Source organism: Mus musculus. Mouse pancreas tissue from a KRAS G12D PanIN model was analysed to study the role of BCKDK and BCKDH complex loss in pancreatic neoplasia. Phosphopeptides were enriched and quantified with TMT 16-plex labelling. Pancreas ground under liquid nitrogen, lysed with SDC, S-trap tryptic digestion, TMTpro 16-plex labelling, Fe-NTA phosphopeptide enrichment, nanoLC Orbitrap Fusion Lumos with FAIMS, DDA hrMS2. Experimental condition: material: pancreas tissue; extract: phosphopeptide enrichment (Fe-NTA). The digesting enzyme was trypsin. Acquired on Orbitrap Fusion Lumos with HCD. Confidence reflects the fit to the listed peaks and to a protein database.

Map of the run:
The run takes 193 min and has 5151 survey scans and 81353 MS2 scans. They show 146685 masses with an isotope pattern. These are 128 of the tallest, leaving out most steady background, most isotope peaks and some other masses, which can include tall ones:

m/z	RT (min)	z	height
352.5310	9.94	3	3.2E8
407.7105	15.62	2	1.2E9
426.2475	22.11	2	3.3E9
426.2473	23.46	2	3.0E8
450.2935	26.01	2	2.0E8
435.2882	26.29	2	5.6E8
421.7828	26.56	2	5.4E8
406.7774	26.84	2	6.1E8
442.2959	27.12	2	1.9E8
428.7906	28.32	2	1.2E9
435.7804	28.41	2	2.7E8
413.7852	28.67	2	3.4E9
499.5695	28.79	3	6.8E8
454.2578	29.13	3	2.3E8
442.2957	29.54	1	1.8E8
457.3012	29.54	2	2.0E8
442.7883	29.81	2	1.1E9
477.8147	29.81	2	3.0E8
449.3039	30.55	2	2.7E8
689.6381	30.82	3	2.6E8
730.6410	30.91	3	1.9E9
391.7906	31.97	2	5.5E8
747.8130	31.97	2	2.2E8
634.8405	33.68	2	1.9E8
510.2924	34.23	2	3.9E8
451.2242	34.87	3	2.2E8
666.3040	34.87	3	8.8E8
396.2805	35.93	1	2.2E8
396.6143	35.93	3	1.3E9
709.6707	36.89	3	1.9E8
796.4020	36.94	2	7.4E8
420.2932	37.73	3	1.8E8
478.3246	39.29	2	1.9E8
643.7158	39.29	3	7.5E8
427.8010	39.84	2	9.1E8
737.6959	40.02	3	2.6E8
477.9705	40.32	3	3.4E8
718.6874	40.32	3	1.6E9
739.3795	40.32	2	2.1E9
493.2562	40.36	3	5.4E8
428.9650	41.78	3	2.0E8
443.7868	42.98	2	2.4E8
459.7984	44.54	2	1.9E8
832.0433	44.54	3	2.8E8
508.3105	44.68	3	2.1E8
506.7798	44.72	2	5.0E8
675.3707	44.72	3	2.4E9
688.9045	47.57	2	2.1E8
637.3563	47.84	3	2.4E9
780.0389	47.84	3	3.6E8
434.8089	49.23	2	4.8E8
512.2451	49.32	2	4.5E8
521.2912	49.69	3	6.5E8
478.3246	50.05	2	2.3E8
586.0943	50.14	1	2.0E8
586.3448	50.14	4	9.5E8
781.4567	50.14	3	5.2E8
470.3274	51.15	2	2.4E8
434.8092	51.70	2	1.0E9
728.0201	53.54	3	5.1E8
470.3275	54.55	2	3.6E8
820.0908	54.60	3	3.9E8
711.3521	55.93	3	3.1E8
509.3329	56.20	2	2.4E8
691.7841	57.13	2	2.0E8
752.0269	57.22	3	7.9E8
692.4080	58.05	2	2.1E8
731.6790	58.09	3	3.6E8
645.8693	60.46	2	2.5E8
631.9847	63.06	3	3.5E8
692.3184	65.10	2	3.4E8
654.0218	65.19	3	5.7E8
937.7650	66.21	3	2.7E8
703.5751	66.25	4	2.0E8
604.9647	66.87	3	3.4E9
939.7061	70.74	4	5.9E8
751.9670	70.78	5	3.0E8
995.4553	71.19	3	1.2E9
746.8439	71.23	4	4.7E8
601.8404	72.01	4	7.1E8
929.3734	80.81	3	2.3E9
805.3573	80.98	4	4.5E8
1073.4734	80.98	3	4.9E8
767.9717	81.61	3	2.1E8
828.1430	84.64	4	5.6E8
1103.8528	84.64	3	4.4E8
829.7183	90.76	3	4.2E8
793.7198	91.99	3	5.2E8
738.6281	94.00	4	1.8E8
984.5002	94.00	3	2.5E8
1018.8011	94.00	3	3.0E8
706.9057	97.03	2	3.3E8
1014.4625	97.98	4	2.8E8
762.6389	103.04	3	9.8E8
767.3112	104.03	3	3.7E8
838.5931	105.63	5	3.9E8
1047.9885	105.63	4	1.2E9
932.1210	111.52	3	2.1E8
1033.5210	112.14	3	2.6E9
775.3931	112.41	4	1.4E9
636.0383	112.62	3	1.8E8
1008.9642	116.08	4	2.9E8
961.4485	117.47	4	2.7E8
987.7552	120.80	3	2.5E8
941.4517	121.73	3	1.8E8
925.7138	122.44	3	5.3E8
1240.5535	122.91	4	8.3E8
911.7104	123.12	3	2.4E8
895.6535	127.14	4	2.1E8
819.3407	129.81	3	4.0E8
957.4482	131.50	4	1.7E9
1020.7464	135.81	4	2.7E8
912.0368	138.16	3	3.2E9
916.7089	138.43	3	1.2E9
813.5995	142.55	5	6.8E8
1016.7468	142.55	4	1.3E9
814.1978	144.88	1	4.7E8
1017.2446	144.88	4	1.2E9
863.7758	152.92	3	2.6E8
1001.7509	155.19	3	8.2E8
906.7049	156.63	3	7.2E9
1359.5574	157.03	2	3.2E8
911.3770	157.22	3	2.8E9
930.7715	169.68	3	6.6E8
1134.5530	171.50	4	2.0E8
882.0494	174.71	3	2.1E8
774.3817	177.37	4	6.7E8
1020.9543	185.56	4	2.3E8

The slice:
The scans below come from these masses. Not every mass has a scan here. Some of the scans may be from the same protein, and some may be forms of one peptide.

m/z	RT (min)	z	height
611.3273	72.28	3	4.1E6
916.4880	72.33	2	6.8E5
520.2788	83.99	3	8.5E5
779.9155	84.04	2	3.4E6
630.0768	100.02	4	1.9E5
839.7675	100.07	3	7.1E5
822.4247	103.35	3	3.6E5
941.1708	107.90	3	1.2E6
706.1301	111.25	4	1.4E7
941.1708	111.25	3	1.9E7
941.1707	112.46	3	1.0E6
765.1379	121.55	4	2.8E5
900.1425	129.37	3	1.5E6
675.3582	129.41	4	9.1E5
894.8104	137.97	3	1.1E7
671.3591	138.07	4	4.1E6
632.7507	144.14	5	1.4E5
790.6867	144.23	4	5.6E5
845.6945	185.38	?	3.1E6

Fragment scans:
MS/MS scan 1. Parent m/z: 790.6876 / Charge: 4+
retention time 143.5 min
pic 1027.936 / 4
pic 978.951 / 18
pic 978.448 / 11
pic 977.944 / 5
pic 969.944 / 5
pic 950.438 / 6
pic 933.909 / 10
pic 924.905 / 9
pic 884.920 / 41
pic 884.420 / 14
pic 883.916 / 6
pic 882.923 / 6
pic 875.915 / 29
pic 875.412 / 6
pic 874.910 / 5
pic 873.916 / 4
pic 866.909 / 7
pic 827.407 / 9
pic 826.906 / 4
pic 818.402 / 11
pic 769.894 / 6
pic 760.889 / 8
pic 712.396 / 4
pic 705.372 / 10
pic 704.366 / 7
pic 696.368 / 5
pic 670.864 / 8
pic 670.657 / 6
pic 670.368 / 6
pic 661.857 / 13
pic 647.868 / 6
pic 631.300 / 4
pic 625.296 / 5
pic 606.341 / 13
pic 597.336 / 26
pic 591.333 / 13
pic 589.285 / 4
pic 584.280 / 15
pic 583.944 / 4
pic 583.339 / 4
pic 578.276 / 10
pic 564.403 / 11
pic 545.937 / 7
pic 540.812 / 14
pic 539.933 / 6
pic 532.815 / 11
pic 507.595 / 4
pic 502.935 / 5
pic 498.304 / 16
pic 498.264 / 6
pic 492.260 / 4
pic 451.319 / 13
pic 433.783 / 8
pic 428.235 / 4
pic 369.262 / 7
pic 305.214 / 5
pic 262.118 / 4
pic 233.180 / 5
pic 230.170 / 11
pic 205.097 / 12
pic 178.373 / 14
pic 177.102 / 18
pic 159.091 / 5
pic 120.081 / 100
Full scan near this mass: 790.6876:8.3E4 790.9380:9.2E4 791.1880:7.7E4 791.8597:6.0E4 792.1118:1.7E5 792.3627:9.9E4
Leading candidate: [TMTpro]-LGEHNINVLEGNEQFIDAANIIK[TMTpro] - strong
Ions assigned: immonium F (120.081); cleaved tag (305.214); b5++ (428.235); y1 (451.319); y2 (564.403); b8++ (591.333); b10++ (712.396)

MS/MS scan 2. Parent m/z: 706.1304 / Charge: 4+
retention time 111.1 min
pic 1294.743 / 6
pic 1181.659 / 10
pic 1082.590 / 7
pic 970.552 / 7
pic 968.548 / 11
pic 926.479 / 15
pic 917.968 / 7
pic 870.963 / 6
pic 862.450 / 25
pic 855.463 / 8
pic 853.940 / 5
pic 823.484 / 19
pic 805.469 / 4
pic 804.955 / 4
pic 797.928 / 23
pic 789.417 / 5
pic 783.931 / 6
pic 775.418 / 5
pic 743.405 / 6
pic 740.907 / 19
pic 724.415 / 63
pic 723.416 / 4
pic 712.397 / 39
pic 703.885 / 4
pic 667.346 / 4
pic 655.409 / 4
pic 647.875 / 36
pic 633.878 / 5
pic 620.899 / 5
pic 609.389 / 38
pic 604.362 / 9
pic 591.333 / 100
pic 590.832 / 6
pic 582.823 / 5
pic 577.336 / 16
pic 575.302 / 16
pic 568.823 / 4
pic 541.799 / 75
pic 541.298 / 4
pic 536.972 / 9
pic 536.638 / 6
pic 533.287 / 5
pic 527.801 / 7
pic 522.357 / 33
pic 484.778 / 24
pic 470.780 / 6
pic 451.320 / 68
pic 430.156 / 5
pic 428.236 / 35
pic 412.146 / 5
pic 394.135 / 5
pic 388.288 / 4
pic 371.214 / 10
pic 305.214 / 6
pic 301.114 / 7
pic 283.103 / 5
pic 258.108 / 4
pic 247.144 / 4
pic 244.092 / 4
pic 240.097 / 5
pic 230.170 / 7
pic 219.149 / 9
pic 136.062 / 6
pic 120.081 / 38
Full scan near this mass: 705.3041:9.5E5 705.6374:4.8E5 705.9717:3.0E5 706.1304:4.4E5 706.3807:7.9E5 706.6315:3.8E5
Leading candidate: [TMTpro]-LGEHNINVLEGNEQFVDSAK[TMTpro] - very strong
Ions assigned: immonium F (120.081); FV-CO internal (219.149); EQ-H2O internal (240.097); NE internal (244.092); FV internal (247.144); EQ internal (258.108); EGN-H2O internal (283.103); EGN internal (301.114); cleaved tag (305.214); b4++ (371.214); b5++ (428.236); EGNE internal (430.156); y1 (451.320); b6++ (484.778); y2 (522.357); b7-NH3++ (533.287); y7-NH3++ (541.298); b7++ (541.799); b8-NH3++ (582.823); b8++ (591.333); b3 (604.362); y3 (609.389); b9++ (647.875); b10-NH3++ (703.885); b10++ (712.397); b4-H2O (723.416); y4 (724.415); b11++ (740.907); b12-NH3++ (789.417); b12++ (797.928); y5-H2O (805.469); y5 (823.484); b13-NH3++ (853.940); b5 (855.463); b13++ (862.450); b14-NH3++ (917.968); b14++ (926.479); b6 (968.548); y6 (970.552); b7 (1082.590); b8 (1181.659); b9 (1294.743)

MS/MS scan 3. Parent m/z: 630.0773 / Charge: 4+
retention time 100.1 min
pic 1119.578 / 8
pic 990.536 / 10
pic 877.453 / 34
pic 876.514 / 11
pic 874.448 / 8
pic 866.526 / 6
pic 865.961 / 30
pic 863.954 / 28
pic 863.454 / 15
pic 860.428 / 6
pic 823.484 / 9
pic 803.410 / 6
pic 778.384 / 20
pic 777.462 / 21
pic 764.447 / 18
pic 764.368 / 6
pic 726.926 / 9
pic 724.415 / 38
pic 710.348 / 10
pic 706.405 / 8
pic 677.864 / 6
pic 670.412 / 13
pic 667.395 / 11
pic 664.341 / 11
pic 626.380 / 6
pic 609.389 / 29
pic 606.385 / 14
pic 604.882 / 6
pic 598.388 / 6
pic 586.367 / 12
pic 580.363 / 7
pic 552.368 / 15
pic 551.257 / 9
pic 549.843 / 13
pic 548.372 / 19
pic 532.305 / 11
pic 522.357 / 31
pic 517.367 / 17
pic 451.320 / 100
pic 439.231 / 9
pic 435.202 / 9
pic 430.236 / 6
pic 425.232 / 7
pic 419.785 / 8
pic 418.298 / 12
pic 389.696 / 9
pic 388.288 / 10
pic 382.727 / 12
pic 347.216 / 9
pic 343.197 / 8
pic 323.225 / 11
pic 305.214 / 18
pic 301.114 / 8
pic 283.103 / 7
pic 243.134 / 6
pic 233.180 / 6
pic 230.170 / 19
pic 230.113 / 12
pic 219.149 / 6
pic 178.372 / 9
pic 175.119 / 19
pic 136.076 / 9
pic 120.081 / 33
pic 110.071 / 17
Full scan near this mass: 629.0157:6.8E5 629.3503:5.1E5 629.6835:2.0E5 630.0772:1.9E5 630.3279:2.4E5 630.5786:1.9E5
Compared with scan 2, this peptide measures about 304.21 Da lighter. The peaks in common include scan 2's y1, y2, y3, y4 and y5. Shifted by that mass, divided by the ion's charge: scan 2's b5 to 551.257, b6 to 664.341, b7 to 778.384, b7++ to 389.696, b8 to 877.453.
Leading candidate: LGEHNINVLEGNEQFVDSAK[TMTpro] - very strong
Ions assigned: immonium H (110.071); immonium F (120.081); LE internal (243.134); EGN-H2O internal (283.103); EGN internal (301.114); cleaved tag (305.214); b7++ (389.696); b8++ (439.231); y1 (451.320); y2 (522.357); b5 (551.257); y3 (609.389); b6 (664.341); y4-H2O (706.405); b13++ (710.348); y4 (724.415); b7 (778.384); y5 (823.484); b8-NH3 (860.428); b8 (877.453); b9 (990.536); b10 (1119.578)

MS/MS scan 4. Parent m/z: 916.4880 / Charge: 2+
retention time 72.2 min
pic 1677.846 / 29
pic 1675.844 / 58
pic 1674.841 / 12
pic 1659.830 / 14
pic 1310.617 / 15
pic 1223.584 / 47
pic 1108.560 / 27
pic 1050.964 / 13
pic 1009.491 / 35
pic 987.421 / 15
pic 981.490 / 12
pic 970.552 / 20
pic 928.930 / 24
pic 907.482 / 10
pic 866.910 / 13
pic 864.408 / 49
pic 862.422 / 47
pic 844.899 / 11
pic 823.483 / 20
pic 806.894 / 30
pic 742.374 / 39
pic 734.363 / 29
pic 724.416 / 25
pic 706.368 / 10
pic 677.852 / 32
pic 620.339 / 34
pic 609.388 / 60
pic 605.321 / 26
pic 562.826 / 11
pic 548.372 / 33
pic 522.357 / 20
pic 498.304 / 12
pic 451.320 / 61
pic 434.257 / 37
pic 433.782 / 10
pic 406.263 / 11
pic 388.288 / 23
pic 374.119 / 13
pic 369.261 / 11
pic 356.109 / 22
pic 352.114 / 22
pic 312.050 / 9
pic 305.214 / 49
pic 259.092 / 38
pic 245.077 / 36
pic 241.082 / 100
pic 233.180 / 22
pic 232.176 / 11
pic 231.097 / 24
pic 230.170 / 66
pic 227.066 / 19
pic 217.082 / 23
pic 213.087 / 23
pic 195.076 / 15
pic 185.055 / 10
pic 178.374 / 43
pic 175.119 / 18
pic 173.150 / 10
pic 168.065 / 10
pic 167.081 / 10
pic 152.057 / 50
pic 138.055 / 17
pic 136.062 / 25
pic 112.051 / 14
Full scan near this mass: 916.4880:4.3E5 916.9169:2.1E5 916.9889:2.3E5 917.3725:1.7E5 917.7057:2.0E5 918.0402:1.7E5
Compared with scan 3, the neutral mass is about 685.32 Da lighter. The peaks in common include that scan's y1, y2, y3, y4 and y5. Shifted by that mass: scan 3's b10 to 434.257 (b1 here).
Leading candidate: [TMTpro]-EGNEQFVDSAK[TMTpro] - very strong
Ions assigned: cleaved tag (305.214); a1 (406.263); b1 (434.257); y1 (451.320); y2 (522.357); b3 (605.321); y3 (609.388); a4 (706.368); y4 (724.416); b4 (734.363); y5 (823.483); b5 (862.422); p-H2O++ (907.482); y6 (970.552); a6 (981.490); b6 (1009.491); b7 (1108.560); b8 (1223.584); b9 (1310.617)

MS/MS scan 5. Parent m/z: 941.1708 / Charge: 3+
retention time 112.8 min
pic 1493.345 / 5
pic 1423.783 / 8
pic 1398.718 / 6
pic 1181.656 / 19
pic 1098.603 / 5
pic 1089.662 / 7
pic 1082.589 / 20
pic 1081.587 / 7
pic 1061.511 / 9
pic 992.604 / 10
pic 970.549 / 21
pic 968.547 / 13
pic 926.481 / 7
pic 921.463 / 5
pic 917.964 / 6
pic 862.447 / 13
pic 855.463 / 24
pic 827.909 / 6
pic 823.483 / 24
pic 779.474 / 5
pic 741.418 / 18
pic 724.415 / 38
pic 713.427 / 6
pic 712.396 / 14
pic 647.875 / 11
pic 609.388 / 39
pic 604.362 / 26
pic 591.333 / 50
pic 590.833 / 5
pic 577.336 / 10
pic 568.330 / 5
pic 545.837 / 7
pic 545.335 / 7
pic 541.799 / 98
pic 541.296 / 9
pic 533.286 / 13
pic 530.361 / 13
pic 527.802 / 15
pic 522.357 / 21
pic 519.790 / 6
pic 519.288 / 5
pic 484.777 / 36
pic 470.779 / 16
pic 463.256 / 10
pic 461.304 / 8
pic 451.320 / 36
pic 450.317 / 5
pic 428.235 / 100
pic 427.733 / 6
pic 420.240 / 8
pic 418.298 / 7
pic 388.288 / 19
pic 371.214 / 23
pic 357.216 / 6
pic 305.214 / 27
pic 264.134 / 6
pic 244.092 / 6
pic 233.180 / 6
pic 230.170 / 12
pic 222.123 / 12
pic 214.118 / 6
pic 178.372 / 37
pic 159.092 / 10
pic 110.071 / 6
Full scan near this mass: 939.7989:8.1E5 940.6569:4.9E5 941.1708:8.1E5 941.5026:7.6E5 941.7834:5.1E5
The same neutral mass as scan 2, in a different charge state, but 2 min later. Recurring here: that scan's b13++, b14++, y1, y2, y3, y4, y5 and y6.
Leading candidate: [TMTpro]-LGEHNINVLEGNEQFVDSAK[TMTpro] - very strong
Ions assigned: immonium H (110.071); NV internal (214.118); NE internal (244.092); cleaved tag (305.214); b4++ (371.214); b1 (418.298); b5++ (428.235); y1 (451.320); b6++ (484.777); y2 (522.357); b7-NH3++ (533.286); y7-NH3++ (541.296); b7++ (541.799); b8++ (591.333); b3 (604.362); y3 (609.388); b9++ (647.875); b10++ (712.396); a4 (713.427); y4 (724.415); b4 (741.418); y5 (823.483); b5 (855.463); b13++ (862.447); b14-NH3++ (917.964); b14++ (926.481); b6 (968.547); y6 (970.549); y7-NH3 (1081.587); b7 (1082.589); y7 (1098.603); b8 (1181.656); y10 (1398.718); b10 (1423.783)

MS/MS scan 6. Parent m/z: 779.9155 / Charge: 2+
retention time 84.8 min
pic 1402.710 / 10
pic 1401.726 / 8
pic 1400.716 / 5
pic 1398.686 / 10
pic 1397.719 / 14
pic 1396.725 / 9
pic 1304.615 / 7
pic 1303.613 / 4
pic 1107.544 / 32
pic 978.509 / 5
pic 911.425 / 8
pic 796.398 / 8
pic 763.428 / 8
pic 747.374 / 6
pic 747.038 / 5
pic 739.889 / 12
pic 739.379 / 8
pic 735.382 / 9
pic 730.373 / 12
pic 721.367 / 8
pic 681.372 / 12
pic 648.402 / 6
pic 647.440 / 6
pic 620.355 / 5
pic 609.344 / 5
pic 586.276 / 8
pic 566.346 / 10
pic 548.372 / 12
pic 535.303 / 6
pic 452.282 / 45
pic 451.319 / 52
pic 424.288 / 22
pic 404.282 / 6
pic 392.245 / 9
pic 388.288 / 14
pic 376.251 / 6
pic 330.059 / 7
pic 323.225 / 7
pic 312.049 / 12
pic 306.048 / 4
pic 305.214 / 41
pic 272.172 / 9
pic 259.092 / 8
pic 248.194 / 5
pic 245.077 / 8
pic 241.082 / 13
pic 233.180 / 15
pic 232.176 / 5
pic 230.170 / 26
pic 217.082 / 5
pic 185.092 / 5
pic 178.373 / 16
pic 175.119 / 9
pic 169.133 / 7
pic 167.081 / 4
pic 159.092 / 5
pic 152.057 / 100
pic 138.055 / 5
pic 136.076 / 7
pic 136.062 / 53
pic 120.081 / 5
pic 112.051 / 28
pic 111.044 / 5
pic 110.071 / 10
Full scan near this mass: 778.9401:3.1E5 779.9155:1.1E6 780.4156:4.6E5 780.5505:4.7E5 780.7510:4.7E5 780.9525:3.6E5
Leading candidate: [TMTpro]-FPVDDDDK[TMTpro] - very strong
Ions assigned: immonium F (120.081); cleaved tag (305.214); a1 (424.288); y1 (451.319); b1 (452.282); y2 (566.346); b3 (648.402); y3 (681.372); b4 (763.428); y4 (796.398); y5 (911.425); y7 (1107.544)

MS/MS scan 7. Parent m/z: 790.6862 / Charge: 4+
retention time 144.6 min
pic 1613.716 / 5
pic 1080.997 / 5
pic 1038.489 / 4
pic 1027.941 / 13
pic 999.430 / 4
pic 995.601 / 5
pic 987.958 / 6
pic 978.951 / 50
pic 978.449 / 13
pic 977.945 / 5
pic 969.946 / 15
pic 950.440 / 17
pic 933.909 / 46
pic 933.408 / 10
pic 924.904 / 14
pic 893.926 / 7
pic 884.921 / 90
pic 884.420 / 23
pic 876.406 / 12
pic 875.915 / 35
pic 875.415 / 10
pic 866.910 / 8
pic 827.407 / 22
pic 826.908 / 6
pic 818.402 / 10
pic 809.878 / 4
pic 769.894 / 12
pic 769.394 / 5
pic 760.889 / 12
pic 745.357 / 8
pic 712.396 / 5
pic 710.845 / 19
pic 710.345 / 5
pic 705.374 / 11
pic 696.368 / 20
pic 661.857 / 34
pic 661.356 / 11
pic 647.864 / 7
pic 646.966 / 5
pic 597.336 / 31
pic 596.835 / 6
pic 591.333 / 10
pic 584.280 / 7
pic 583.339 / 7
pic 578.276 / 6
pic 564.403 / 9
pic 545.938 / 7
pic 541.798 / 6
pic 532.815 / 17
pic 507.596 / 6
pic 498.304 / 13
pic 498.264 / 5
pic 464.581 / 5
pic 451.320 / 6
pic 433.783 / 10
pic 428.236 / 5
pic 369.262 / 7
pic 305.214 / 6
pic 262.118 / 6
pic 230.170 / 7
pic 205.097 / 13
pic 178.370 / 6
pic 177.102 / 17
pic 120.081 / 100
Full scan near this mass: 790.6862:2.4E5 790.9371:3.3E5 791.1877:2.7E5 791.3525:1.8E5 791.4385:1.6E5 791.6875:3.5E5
Same precursor as scan 1. The peaks in common include scan 1's b5++, b8++, b10++, y1 and y2.
Leading candidate: [TMTpro]-LGEHNINVLEGNEQFIDAANIIK[TMTpro] - strong
Ions assigned: immonium F (120.081); cleaved tag (305.214); b5++ (428.236); y1 (451.320); b7++ (541.798); y2 (564.403); b8++ (591.333); b10++ (712.396)

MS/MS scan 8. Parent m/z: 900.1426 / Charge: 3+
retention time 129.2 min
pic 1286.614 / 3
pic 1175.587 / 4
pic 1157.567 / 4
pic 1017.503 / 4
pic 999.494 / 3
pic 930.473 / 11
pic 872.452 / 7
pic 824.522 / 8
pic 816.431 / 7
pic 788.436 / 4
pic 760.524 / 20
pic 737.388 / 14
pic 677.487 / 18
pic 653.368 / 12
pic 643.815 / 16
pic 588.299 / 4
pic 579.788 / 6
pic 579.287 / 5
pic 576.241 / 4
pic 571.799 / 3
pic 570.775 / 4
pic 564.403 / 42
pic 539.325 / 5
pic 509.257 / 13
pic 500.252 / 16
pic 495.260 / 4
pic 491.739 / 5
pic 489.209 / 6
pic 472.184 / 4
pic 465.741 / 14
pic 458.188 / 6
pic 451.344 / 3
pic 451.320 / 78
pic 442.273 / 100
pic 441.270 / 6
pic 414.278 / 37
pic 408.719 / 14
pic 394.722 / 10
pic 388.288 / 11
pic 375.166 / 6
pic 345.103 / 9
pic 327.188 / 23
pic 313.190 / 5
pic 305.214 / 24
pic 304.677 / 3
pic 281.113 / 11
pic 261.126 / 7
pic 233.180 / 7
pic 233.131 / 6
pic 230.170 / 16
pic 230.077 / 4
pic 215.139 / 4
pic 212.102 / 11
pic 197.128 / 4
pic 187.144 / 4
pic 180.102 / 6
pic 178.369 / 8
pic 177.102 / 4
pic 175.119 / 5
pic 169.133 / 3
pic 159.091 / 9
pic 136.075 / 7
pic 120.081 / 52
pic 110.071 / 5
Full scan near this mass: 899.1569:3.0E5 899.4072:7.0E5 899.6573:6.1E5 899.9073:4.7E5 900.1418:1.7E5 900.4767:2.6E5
Leading candidate: [TMTpro]-HPNYNSWTLDNDIM[Oxidation]LIK[TMTpro] - very strong
Ions assigned: immonium H (110.071); immonium Y (136.075); immonium W (159.091); TL-CO internal (187.144); TL-H2O internal (197.128); PN internal (212.102); TL internal (215.139); DN internal (230.077); IM[Oxidation]-CO internal (233.131); IM[Oxidation] internal (261.126); cleaved tag (305.214); b3++ (327.188); DND internal (345.103); PNY internal (375.166); b4++ (408.719); a1 (414.278); b1 (442.273); y1 (451.320); LDND internal (458.188); b5++ (465.741); PNYN internal (489.209); b6-H2O++ (500.252); b6++ (509.257); b2 (539.325); y2 (564.403); PNYNS internal (576.241); b8-H2O++ (643.815); b3 (653.368); y3 (677.487); y4-CH4SO (760.524); a4 (788.436); b4 (816.431); y4 (824.522); b5 (930.473); b6-H2O (999.494); b6 (1017.503); b8-H2O (1286.614)

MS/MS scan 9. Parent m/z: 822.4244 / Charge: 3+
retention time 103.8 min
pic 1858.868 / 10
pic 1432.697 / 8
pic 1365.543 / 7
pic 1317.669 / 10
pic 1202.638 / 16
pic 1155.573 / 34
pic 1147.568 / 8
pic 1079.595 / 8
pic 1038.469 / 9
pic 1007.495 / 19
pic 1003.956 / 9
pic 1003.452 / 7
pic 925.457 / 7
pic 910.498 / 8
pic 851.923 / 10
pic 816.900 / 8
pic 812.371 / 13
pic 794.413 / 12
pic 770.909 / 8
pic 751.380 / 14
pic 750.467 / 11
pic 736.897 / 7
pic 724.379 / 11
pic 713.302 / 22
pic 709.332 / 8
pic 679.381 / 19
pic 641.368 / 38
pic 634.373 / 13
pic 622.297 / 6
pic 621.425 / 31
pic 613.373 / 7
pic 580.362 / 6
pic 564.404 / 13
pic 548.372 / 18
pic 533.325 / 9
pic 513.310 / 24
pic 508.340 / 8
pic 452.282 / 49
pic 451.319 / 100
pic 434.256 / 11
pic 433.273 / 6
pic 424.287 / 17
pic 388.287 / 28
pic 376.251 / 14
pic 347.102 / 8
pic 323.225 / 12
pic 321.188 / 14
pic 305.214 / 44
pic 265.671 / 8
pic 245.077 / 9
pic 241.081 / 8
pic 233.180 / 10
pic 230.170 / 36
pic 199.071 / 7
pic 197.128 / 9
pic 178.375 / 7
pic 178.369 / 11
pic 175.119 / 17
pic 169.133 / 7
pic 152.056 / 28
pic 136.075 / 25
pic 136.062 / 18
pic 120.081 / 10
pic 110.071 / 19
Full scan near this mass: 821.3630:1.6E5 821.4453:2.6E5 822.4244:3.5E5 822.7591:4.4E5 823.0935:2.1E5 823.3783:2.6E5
Leading candidate: [TMTpro]-FPVDDDDK[TMTpro]IVGGYTC[Carbamidomethyl]R - very strong
Ions assigned: immonium F (120.081); immonium Y (136.075); y1 (175.119); cleaved tag (305.214); a1 (424.287); b1 (452.282); y9++ (679.381); y6 (713.302); y10++ (736.897); b8++ (770.909); y11++ (794.413); y7 (812.371); y12++ (851.923); y8 (925.457); y15++ (1007.495)

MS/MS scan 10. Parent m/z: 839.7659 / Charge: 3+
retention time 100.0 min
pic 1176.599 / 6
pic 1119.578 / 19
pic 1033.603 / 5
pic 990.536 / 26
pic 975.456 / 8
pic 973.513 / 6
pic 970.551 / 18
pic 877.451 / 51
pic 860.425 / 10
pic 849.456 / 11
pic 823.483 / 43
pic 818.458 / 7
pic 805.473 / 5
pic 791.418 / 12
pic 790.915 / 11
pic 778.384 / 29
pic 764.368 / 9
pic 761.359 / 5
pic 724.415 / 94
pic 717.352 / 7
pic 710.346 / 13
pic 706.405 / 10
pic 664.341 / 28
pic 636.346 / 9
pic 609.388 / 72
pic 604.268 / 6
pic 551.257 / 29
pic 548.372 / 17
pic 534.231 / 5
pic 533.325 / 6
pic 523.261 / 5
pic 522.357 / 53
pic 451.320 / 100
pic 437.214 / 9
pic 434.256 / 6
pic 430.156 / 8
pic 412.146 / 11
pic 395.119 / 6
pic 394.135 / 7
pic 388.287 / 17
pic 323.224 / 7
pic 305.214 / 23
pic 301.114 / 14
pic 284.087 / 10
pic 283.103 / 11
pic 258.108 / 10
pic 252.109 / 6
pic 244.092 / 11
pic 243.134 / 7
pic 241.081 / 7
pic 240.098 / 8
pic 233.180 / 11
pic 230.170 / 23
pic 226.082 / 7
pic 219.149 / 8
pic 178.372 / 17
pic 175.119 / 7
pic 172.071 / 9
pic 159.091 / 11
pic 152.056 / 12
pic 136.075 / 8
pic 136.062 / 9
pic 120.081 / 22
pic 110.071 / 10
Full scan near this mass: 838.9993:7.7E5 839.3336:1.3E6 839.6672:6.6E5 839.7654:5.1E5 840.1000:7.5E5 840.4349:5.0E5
The same neutral mass as scan 3, at another charge and at about the same time. The peaks in common include scan 3's b9, b10, b13++, y1, y2, y3, y4 and y5.
Leading candidate: LGEHNINVLEGNEQFVDSAK[TMTpro] - very strong
Ions assigned: immonium H (110.071); immonium F (120.081); GN internal (172.071); NE-H2O internal (226.082); EQ-H2O internal (240.098); LE internal (243.134); NE internal (244.092); HN internal (252.109); EQ internal (258.108); EGN-H2O internal (283.103); EGN internal (301.114); cleaved tag (305.214); EGNE internal (430.156); b4 (437.214); y1 (451.320); y2 (522.357); a5 (523.261); b5-NH3 (534.231); b5 (551.257); y3 (609.388); a6 (636.346); b6 (664.341); y4-H2O (706.405); b13++ (710.346); y4 (724.415); b7-NH3 (761.359); b7 (778.384); y5-H2O (805.473); y5 (823.483); a8 (849.456); b8-NH3 (860.425); b8 (877.451); y6 (970.551); b9-NH3 (973.513); b9 (990.536); b10 (1119.578); b11 (1176.599)

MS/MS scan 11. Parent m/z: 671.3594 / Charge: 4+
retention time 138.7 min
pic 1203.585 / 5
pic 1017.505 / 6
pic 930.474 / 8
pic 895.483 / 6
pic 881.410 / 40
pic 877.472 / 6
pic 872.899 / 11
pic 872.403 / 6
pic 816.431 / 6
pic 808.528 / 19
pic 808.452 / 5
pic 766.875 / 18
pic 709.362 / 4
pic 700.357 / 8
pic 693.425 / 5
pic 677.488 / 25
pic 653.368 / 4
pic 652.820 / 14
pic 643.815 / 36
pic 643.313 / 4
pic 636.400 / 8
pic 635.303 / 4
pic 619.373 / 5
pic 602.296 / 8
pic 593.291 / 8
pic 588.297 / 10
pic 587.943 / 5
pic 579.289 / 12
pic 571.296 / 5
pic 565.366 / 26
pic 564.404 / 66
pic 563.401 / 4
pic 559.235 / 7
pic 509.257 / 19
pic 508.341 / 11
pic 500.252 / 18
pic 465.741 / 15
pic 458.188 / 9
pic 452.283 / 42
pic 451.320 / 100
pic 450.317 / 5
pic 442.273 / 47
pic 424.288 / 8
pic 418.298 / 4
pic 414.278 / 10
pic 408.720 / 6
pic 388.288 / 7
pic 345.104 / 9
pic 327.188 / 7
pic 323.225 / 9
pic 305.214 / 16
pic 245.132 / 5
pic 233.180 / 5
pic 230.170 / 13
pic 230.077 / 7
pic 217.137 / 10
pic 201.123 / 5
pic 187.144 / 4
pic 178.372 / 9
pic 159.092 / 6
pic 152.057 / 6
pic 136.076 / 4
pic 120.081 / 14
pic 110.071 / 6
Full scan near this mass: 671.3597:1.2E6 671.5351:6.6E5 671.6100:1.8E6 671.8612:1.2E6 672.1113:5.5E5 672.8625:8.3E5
Against scan 8, this peptide measures about 16.00 Da lighter. Shared peaks include that scan's b4++, b5, b5++, b6, b6++, y1, y2 and y3. Moved by the same mass: that scan's y4 to 808.528.
Leading candidate: [TMTpro]-HPNYNSWTLDNDIMLIK[TMTpro] - very strong
Ions assigned: immonium H (110.071); immonium Y (136.076); immonium W (159.092); IM-CO internal (217.137); DN internal (230.077); IM internal (245.132); cleaved tag (305.214); b3++ (327.188); DND internal (345.104); b4++ (408.720); a1 (414.278); b1 (442.273); y1 (451.320); LDND internal (458.188); b5++ (465.741); b6-H2O++ (500.252); b6++ (509.257); y2 (564.404); b7-H2O++ (593.291); b7++ (602.296); b8-H2O++ (643.815); b8++ (652.820); b3 (653.368); y3 (677.488); b9-H2O++ (700.357); b9++ (709.362); b10++ (766.875); y4 (808.528); b4 (816.431); b12-H2O++ (872.403); b12-NH3++ (872.899); b12++ (881.410); b5 (930.474); b6 (1017.505); b7 (1203.585)

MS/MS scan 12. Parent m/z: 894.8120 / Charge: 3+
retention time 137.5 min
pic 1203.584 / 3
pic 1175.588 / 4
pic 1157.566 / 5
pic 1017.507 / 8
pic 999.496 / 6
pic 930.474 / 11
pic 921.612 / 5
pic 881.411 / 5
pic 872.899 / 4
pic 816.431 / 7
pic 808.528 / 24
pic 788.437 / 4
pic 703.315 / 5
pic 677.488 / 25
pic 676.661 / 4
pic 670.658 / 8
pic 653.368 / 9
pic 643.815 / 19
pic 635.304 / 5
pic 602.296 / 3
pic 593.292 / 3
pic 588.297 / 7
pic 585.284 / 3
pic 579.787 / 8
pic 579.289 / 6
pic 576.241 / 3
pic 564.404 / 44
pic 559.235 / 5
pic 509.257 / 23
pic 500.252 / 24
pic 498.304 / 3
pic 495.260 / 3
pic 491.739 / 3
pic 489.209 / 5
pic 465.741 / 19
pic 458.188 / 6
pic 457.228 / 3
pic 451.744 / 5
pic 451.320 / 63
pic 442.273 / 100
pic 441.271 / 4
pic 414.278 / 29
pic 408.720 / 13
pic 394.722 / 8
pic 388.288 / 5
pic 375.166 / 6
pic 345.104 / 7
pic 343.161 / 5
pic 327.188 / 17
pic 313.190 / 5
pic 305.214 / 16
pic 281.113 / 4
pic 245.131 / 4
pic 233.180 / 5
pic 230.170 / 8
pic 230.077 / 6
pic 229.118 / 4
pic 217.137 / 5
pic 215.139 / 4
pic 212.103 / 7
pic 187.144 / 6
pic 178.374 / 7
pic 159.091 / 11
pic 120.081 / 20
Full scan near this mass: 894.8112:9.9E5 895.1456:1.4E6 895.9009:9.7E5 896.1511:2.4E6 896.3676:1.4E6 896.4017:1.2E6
Same neutral mass as scan 11, in a different charge state. The peaks in common include that scan's b6++, b7, b7++, b12++, y1, y2, y3 and y4.
Leading candidate: [TMTpro]-HPNYNSWTLDNDIMLIK[TMTpro] - very strong
Ions assigned: immonium W (159.091); TL-CO internal (187.144); PN internal (212.103); TL internal (215.139); IM-CO internal (217.137); LD internal (229.118); DN internal (230.077); IM internal (245.131); cleaved tag (305.214); b3++ (327.188); LDN internal (343.161); DND internal (345.104); PNY internal (375.166); b4++ (408.720); a1 (414.278); b1 (442.273); y1 (451.320); b5-NH3++ (457.228); LDND internal (458.188); b5++ (465.741); PNYN internal (489.209); b6-H2O++ (500.252); b6++ (509.257); y2 (564.404); PNYNS internal (576.241); b7-H2O++ (593.292); b7++ (602.296); b8-H2O++ (643.815); b3 (653.368); y3 (677.488); a4 (788.437); y4 (808.528); b4 (816.431); b12-NH3++ (872.899); b12++ (881.411); y5 (921.612); b5 (930.474); b6-H2O (999.496); b6 (1017.507); a7 (1175.588); b7 (1203.584)

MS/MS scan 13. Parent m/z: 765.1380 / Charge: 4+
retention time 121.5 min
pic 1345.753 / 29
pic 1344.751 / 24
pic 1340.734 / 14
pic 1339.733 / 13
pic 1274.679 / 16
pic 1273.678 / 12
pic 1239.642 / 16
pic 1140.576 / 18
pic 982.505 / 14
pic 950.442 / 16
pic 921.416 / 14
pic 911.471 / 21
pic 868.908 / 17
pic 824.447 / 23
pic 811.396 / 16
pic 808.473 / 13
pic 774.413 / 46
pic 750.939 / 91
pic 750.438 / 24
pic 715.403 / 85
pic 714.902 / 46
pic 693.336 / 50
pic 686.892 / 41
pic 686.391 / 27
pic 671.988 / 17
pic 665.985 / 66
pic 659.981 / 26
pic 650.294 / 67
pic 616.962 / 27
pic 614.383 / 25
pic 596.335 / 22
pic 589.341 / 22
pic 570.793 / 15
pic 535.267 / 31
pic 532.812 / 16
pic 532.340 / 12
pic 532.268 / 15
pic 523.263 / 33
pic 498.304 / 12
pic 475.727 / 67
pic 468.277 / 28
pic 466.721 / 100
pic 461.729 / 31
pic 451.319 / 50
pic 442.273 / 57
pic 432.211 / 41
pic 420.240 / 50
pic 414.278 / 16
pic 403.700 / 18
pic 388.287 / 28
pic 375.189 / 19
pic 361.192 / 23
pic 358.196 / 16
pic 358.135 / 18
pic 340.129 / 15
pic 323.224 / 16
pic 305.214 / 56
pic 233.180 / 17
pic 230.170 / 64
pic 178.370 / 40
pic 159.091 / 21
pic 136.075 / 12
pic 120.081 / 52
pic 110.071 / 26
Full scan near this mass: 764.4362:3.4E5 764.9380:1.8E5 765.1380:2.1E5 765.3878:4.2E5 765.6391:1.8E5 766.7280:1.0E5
Leading candidate: [TMTpro]-HFC[Carbamidomethyl]GGSLINDQWVVSAAHC[Carbamidomethyl]YK[TMTpro] - very strong
Ions assigned: immonium H (110.071); immonium F (120.081); immonium Y (136.075); immonium W (159.091); cleaved tag (305.214); NDQ internal (358.135); b3++ (375.189); b4++ (403.700); a1 (414.278); b5++ (432.211); b1 (442.273); y1 (451.319); b6-H2O++ (466.721); b6++ (475.727); b7-H2O++ (523.263); b7++ (532.268); y7++ (570.793); b2 (589.341); y2 (614.383); y3 (774.413); y4 (911.471); b6 (950.442); y5 (982.505); y7 (1140.576); y8 (1239.642)

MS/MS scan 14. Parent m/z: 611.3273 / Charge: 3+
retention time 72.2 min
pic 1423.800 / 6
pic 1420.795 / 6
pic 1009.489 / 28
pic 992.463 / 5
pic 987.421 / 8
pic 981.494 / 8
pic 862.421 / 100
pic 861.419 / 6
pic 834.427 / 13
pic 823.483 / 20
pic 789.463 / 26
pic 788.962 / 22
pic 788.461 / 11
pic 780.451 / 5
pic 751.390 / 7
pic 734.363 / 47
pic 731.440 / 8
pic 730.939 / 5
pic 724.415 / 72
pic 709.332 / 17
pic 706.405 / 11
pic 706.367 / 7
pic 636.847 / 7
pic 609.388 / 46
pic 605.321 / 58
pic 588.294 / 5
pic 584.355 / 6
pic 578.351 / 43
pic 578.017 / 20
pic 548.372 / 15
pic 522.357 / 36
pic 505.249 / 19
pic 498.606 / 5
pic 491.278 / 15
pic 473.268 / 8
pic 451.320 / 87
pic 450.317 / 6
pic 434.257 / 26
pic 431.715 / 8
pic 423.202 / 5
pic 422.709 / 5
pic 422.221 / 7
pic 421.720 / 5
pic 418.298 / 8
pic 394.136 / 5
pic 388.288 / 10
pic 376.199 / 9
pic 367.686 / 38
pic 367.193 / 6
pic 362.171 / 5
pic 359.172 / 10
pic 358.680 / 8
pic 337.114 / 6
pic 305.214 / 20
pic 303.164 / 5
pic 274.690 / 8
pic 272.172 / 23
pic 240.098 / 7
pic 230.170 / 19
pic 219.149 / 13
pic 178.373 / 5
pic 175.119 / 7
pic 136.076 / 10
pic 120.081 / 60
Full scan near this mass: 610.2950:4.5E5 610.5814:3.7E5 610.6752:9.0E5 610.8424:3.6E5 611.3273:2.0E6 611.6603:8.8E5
Same neutral mass as scan 4, at another charge and at about the same time. The peaks in common include scan 4's b4, b5, b6, y1, y2, y3, y4 and y5.
Leading candidate: [TMTpro]-EGNEQFVDSAK[TMTpro] - very strong
Ions assigned: immonium F (120.081); cleaved tag (305.214); FVD internal (362.171); b1 (434.257); y1 (451.320); b2-H2O (473.268); b2 (491.278); y2 (522.357); b3-NH3 (588.294); b3 (605.321); y3 (609.388); a4 (706.367); y4-H2O (706.405); y4 (724.415); b4 (734.363); y5 (823.483); a5 (834.427); b5 (862.421); a6 (981.494); b6-NH3 (992.463); b6 (1009.489)

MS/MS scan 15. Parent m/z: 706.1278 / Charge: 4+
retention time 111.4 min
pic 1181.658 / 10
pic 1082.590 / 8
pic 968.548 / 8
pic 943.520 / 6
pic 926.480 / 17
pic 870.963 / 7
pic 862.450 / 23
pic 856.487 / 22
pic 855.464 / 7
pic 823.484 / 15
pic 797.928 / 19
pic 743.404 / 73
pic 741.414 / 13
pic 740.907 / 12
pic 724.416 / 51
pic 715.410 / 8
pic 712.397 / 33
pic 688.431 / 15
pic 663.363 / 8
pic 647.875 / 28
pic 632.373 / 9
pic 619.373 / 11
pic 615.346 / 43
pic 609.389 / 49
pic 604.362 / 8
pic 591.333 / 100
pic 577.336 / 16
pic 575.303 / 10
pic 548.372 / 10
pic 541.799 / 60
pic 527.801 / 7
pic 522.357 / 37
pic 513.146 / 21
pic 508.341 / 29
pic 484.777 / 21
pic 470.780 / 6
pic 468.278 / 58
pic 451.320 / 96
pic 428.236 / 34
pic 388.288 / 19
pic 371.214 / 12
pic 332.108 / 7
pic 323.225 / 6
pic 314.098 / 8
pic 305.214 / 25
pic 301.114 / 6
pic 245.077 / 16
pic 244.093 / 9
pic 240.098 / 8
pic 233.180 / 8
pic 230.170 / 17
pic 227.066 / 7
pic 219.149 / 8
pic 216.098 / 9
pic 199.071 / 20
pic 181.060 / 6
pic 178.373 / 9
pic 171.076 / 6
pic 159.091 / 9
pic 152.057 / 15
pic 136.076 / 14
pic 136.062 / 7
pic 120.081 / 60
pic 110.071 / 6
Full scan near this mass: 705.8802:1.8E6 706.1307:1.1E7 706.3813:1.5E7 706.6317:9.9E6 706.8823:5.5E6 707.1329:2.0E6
The same neutral mass as scan 5, in a different charge state. Recurring here: that scan's b10++, b13++, b14++, y1, y2, y3, y4 and y5.
Leading candidate: [TMTpro]-LGEHNINVLEGNEQFVDSAK[TMTpro] - very strong
Ions assigned: immonium H (110.071); immonium F (120.081); NE-CO internal (216.098); NE internal (244.093); EGN internal (301.114); cleaved tag (305.214); b4++ (371.214); b5++ (428.236); y1 (451.320); b6++ (484.777); y2 (522.357); b7++ (541.799); b8++ (591.333); b3 (604.362); y3 (609.389); b9++ (647.875); b10++ (712.397); y4 (724.416); b11++ (740.907); b4 (741.414); b12++ (797.928); y5 (823.484); b5 (855.464); b13++ (862.450); b14++ (926.480); b6 (968.548); b7 (1082.590); b8 (1181.658)

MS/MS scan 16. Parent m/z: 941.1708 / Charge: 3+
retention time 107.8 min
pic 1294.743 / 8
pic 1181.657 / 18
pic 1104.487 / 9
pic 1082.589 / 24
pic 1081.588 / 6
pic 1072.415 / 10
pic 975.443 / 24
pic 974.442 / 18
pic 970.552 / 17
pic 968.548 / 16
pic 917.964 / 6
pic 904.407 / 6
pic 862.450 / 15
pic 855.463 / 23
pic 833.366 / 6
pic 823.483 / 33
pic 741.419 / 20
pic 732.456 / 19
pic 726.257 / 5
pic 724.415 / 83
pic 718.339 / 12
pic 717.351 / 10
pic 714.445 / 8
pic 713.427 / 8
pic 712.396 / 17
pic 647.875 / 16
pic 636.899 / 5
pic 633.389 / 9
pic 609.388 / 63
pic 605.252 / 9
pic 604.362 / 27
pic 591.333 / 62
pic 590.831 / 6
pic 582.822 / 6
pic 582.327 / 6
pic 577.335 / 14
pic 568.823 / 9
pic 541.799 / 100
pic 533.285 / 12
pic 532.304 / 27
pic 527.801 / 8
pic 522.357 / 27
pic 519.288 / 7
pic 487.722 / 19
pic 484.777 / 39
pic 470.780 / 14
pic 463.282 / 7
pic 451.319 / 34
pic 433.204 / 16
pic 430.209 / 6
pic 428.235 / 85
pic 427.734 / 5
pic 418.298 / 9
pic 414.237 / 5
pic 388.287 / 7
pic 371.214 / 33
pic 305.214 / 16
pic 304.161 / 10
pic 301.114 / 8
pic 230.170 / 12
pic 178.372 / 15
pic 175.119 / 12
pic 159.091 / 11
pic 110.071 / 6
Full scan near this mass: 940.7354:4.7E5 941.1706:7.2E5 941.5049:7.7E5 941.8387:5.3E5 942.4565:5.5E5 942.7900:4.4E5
The same precursor as scan 5, but 5 min earlier. The peaks in common include scan 5's b10++, b13++, y1, y2, y3, y4, y5 and y6.
Leading candidate: [TMTpro]-LGEHNINVLEGNEQFVDSAK[TMTpro] - very strong
Ions assigned: immonium H (110.071); EGN internal (301.114); cleaved tag (305.214); b4++ (371.214); b1 (418.298); b5++ (428.235); y1 (451.319); b6++ (484.777); y2 (522.357); b7-NH3++ (533.285); b7++ (541.799); b8-H2O++ (582.327); b8-NH3++ (582.822); b8++ (591.333); b3 (604.362); y3 (609.388); b9++ (647.875); b10++ (712.396); a4 (713.427); y4 (724.415); b4 (741.419); y5 (823.483); b5 (855.463); b13++ (862.450); b14-NH3++ (917.964); b6 (968.548); y6 (970.552); y7-NH3 (1081.588); b7 (1082.589); b8 (1181.657); b9 (1294.743)

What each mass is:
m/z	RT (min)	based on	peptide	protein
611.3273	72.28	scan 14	[TMTpro]-EGNEQFVDSAK[TMTpro]	Prss2
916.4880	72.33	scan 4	[TMTpro]-EGNEQFVDSAK[TMTpro]	Prss2
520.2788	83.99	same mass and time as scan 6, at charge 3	[TMTpro]-FPVDDDDK[TMTpro]	Prss2 (or a close relative)
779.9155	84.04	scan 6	[TMTpro]-FPVDDDDK[TMTpro]	Prss2 (or a close relative)
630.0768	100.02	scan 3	LGEHNINVLEGNEQFVDSAK[TMTpro]	Prss2
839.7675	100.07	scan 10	LGEHNINVLEGNEQFVDSAK[TMTpro]	Prss2
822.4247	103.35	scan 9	[TMTpro]-FPVDDDDK[TMTpro]IVGGYTC[Carbamidomethyl]R	Prss2 (or a close relative)
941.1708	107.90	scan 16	[TMTpro]-LGEHNINVLEGNEQFVDSAK[TMTpro]	Prss2
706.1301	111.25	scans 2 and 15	[TMTpro]-LGEHNINVLEGNEQFVDSAK[TMTpro]	Prss2
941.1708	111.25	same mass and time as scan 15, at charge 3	[TMTpro]-LGEHNINVLEGNEQFVDSAK[TMTpro]	Prss2
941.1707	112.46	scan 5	[TMTpro]-LGEHNINVLEGNEQFVDSAK[TMTpro]	Prss2
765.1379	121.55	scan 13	[TMTpro]-HFC[Carbamidomethyl]GGSLINDQWVVSAAHC[Carbamidomethyl]YK[TMTpro]	Prss2 (or a close relative)
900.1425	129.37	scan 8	[TMTpro]-HPNYNSWTLDNDIM[Oxidation]LIK[TMTpro]	Prss2
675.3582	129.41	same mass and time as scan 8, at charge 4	[TMTpro]-HPNYNSWTLDNDIM[Oxidation]LIK[TMTpro]	Prss2
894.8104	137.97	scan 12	[TMTpro]-HPNYNSWTLDNDIMLIK[TMTpro]	Prss2
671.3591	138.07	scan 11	[TMTpro]-HPNYNSWTLDNDIMLIK[TMTpro]	Prss2
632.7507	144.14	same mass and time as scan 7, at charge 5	[TMTpro]-LGEHNINVLEGNEQFIDAANIIK[TMTpro]	a variant or close relative of Prss2
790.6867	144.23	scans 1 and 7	[TMTpro]-LGEHNINVLEGNEQFIDAANIIK[TMTpro]	a variant or close relative of Prss2
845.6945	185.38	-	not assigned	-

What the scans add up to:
- Scans 1, 2, 3, 4, 5, 6, 7, 8, 9, 10, 11, 12, 13, 14, 15 and 16: 7 peptides of Anionic trypsin-2 (Prss2, P07146) or of its close relatives.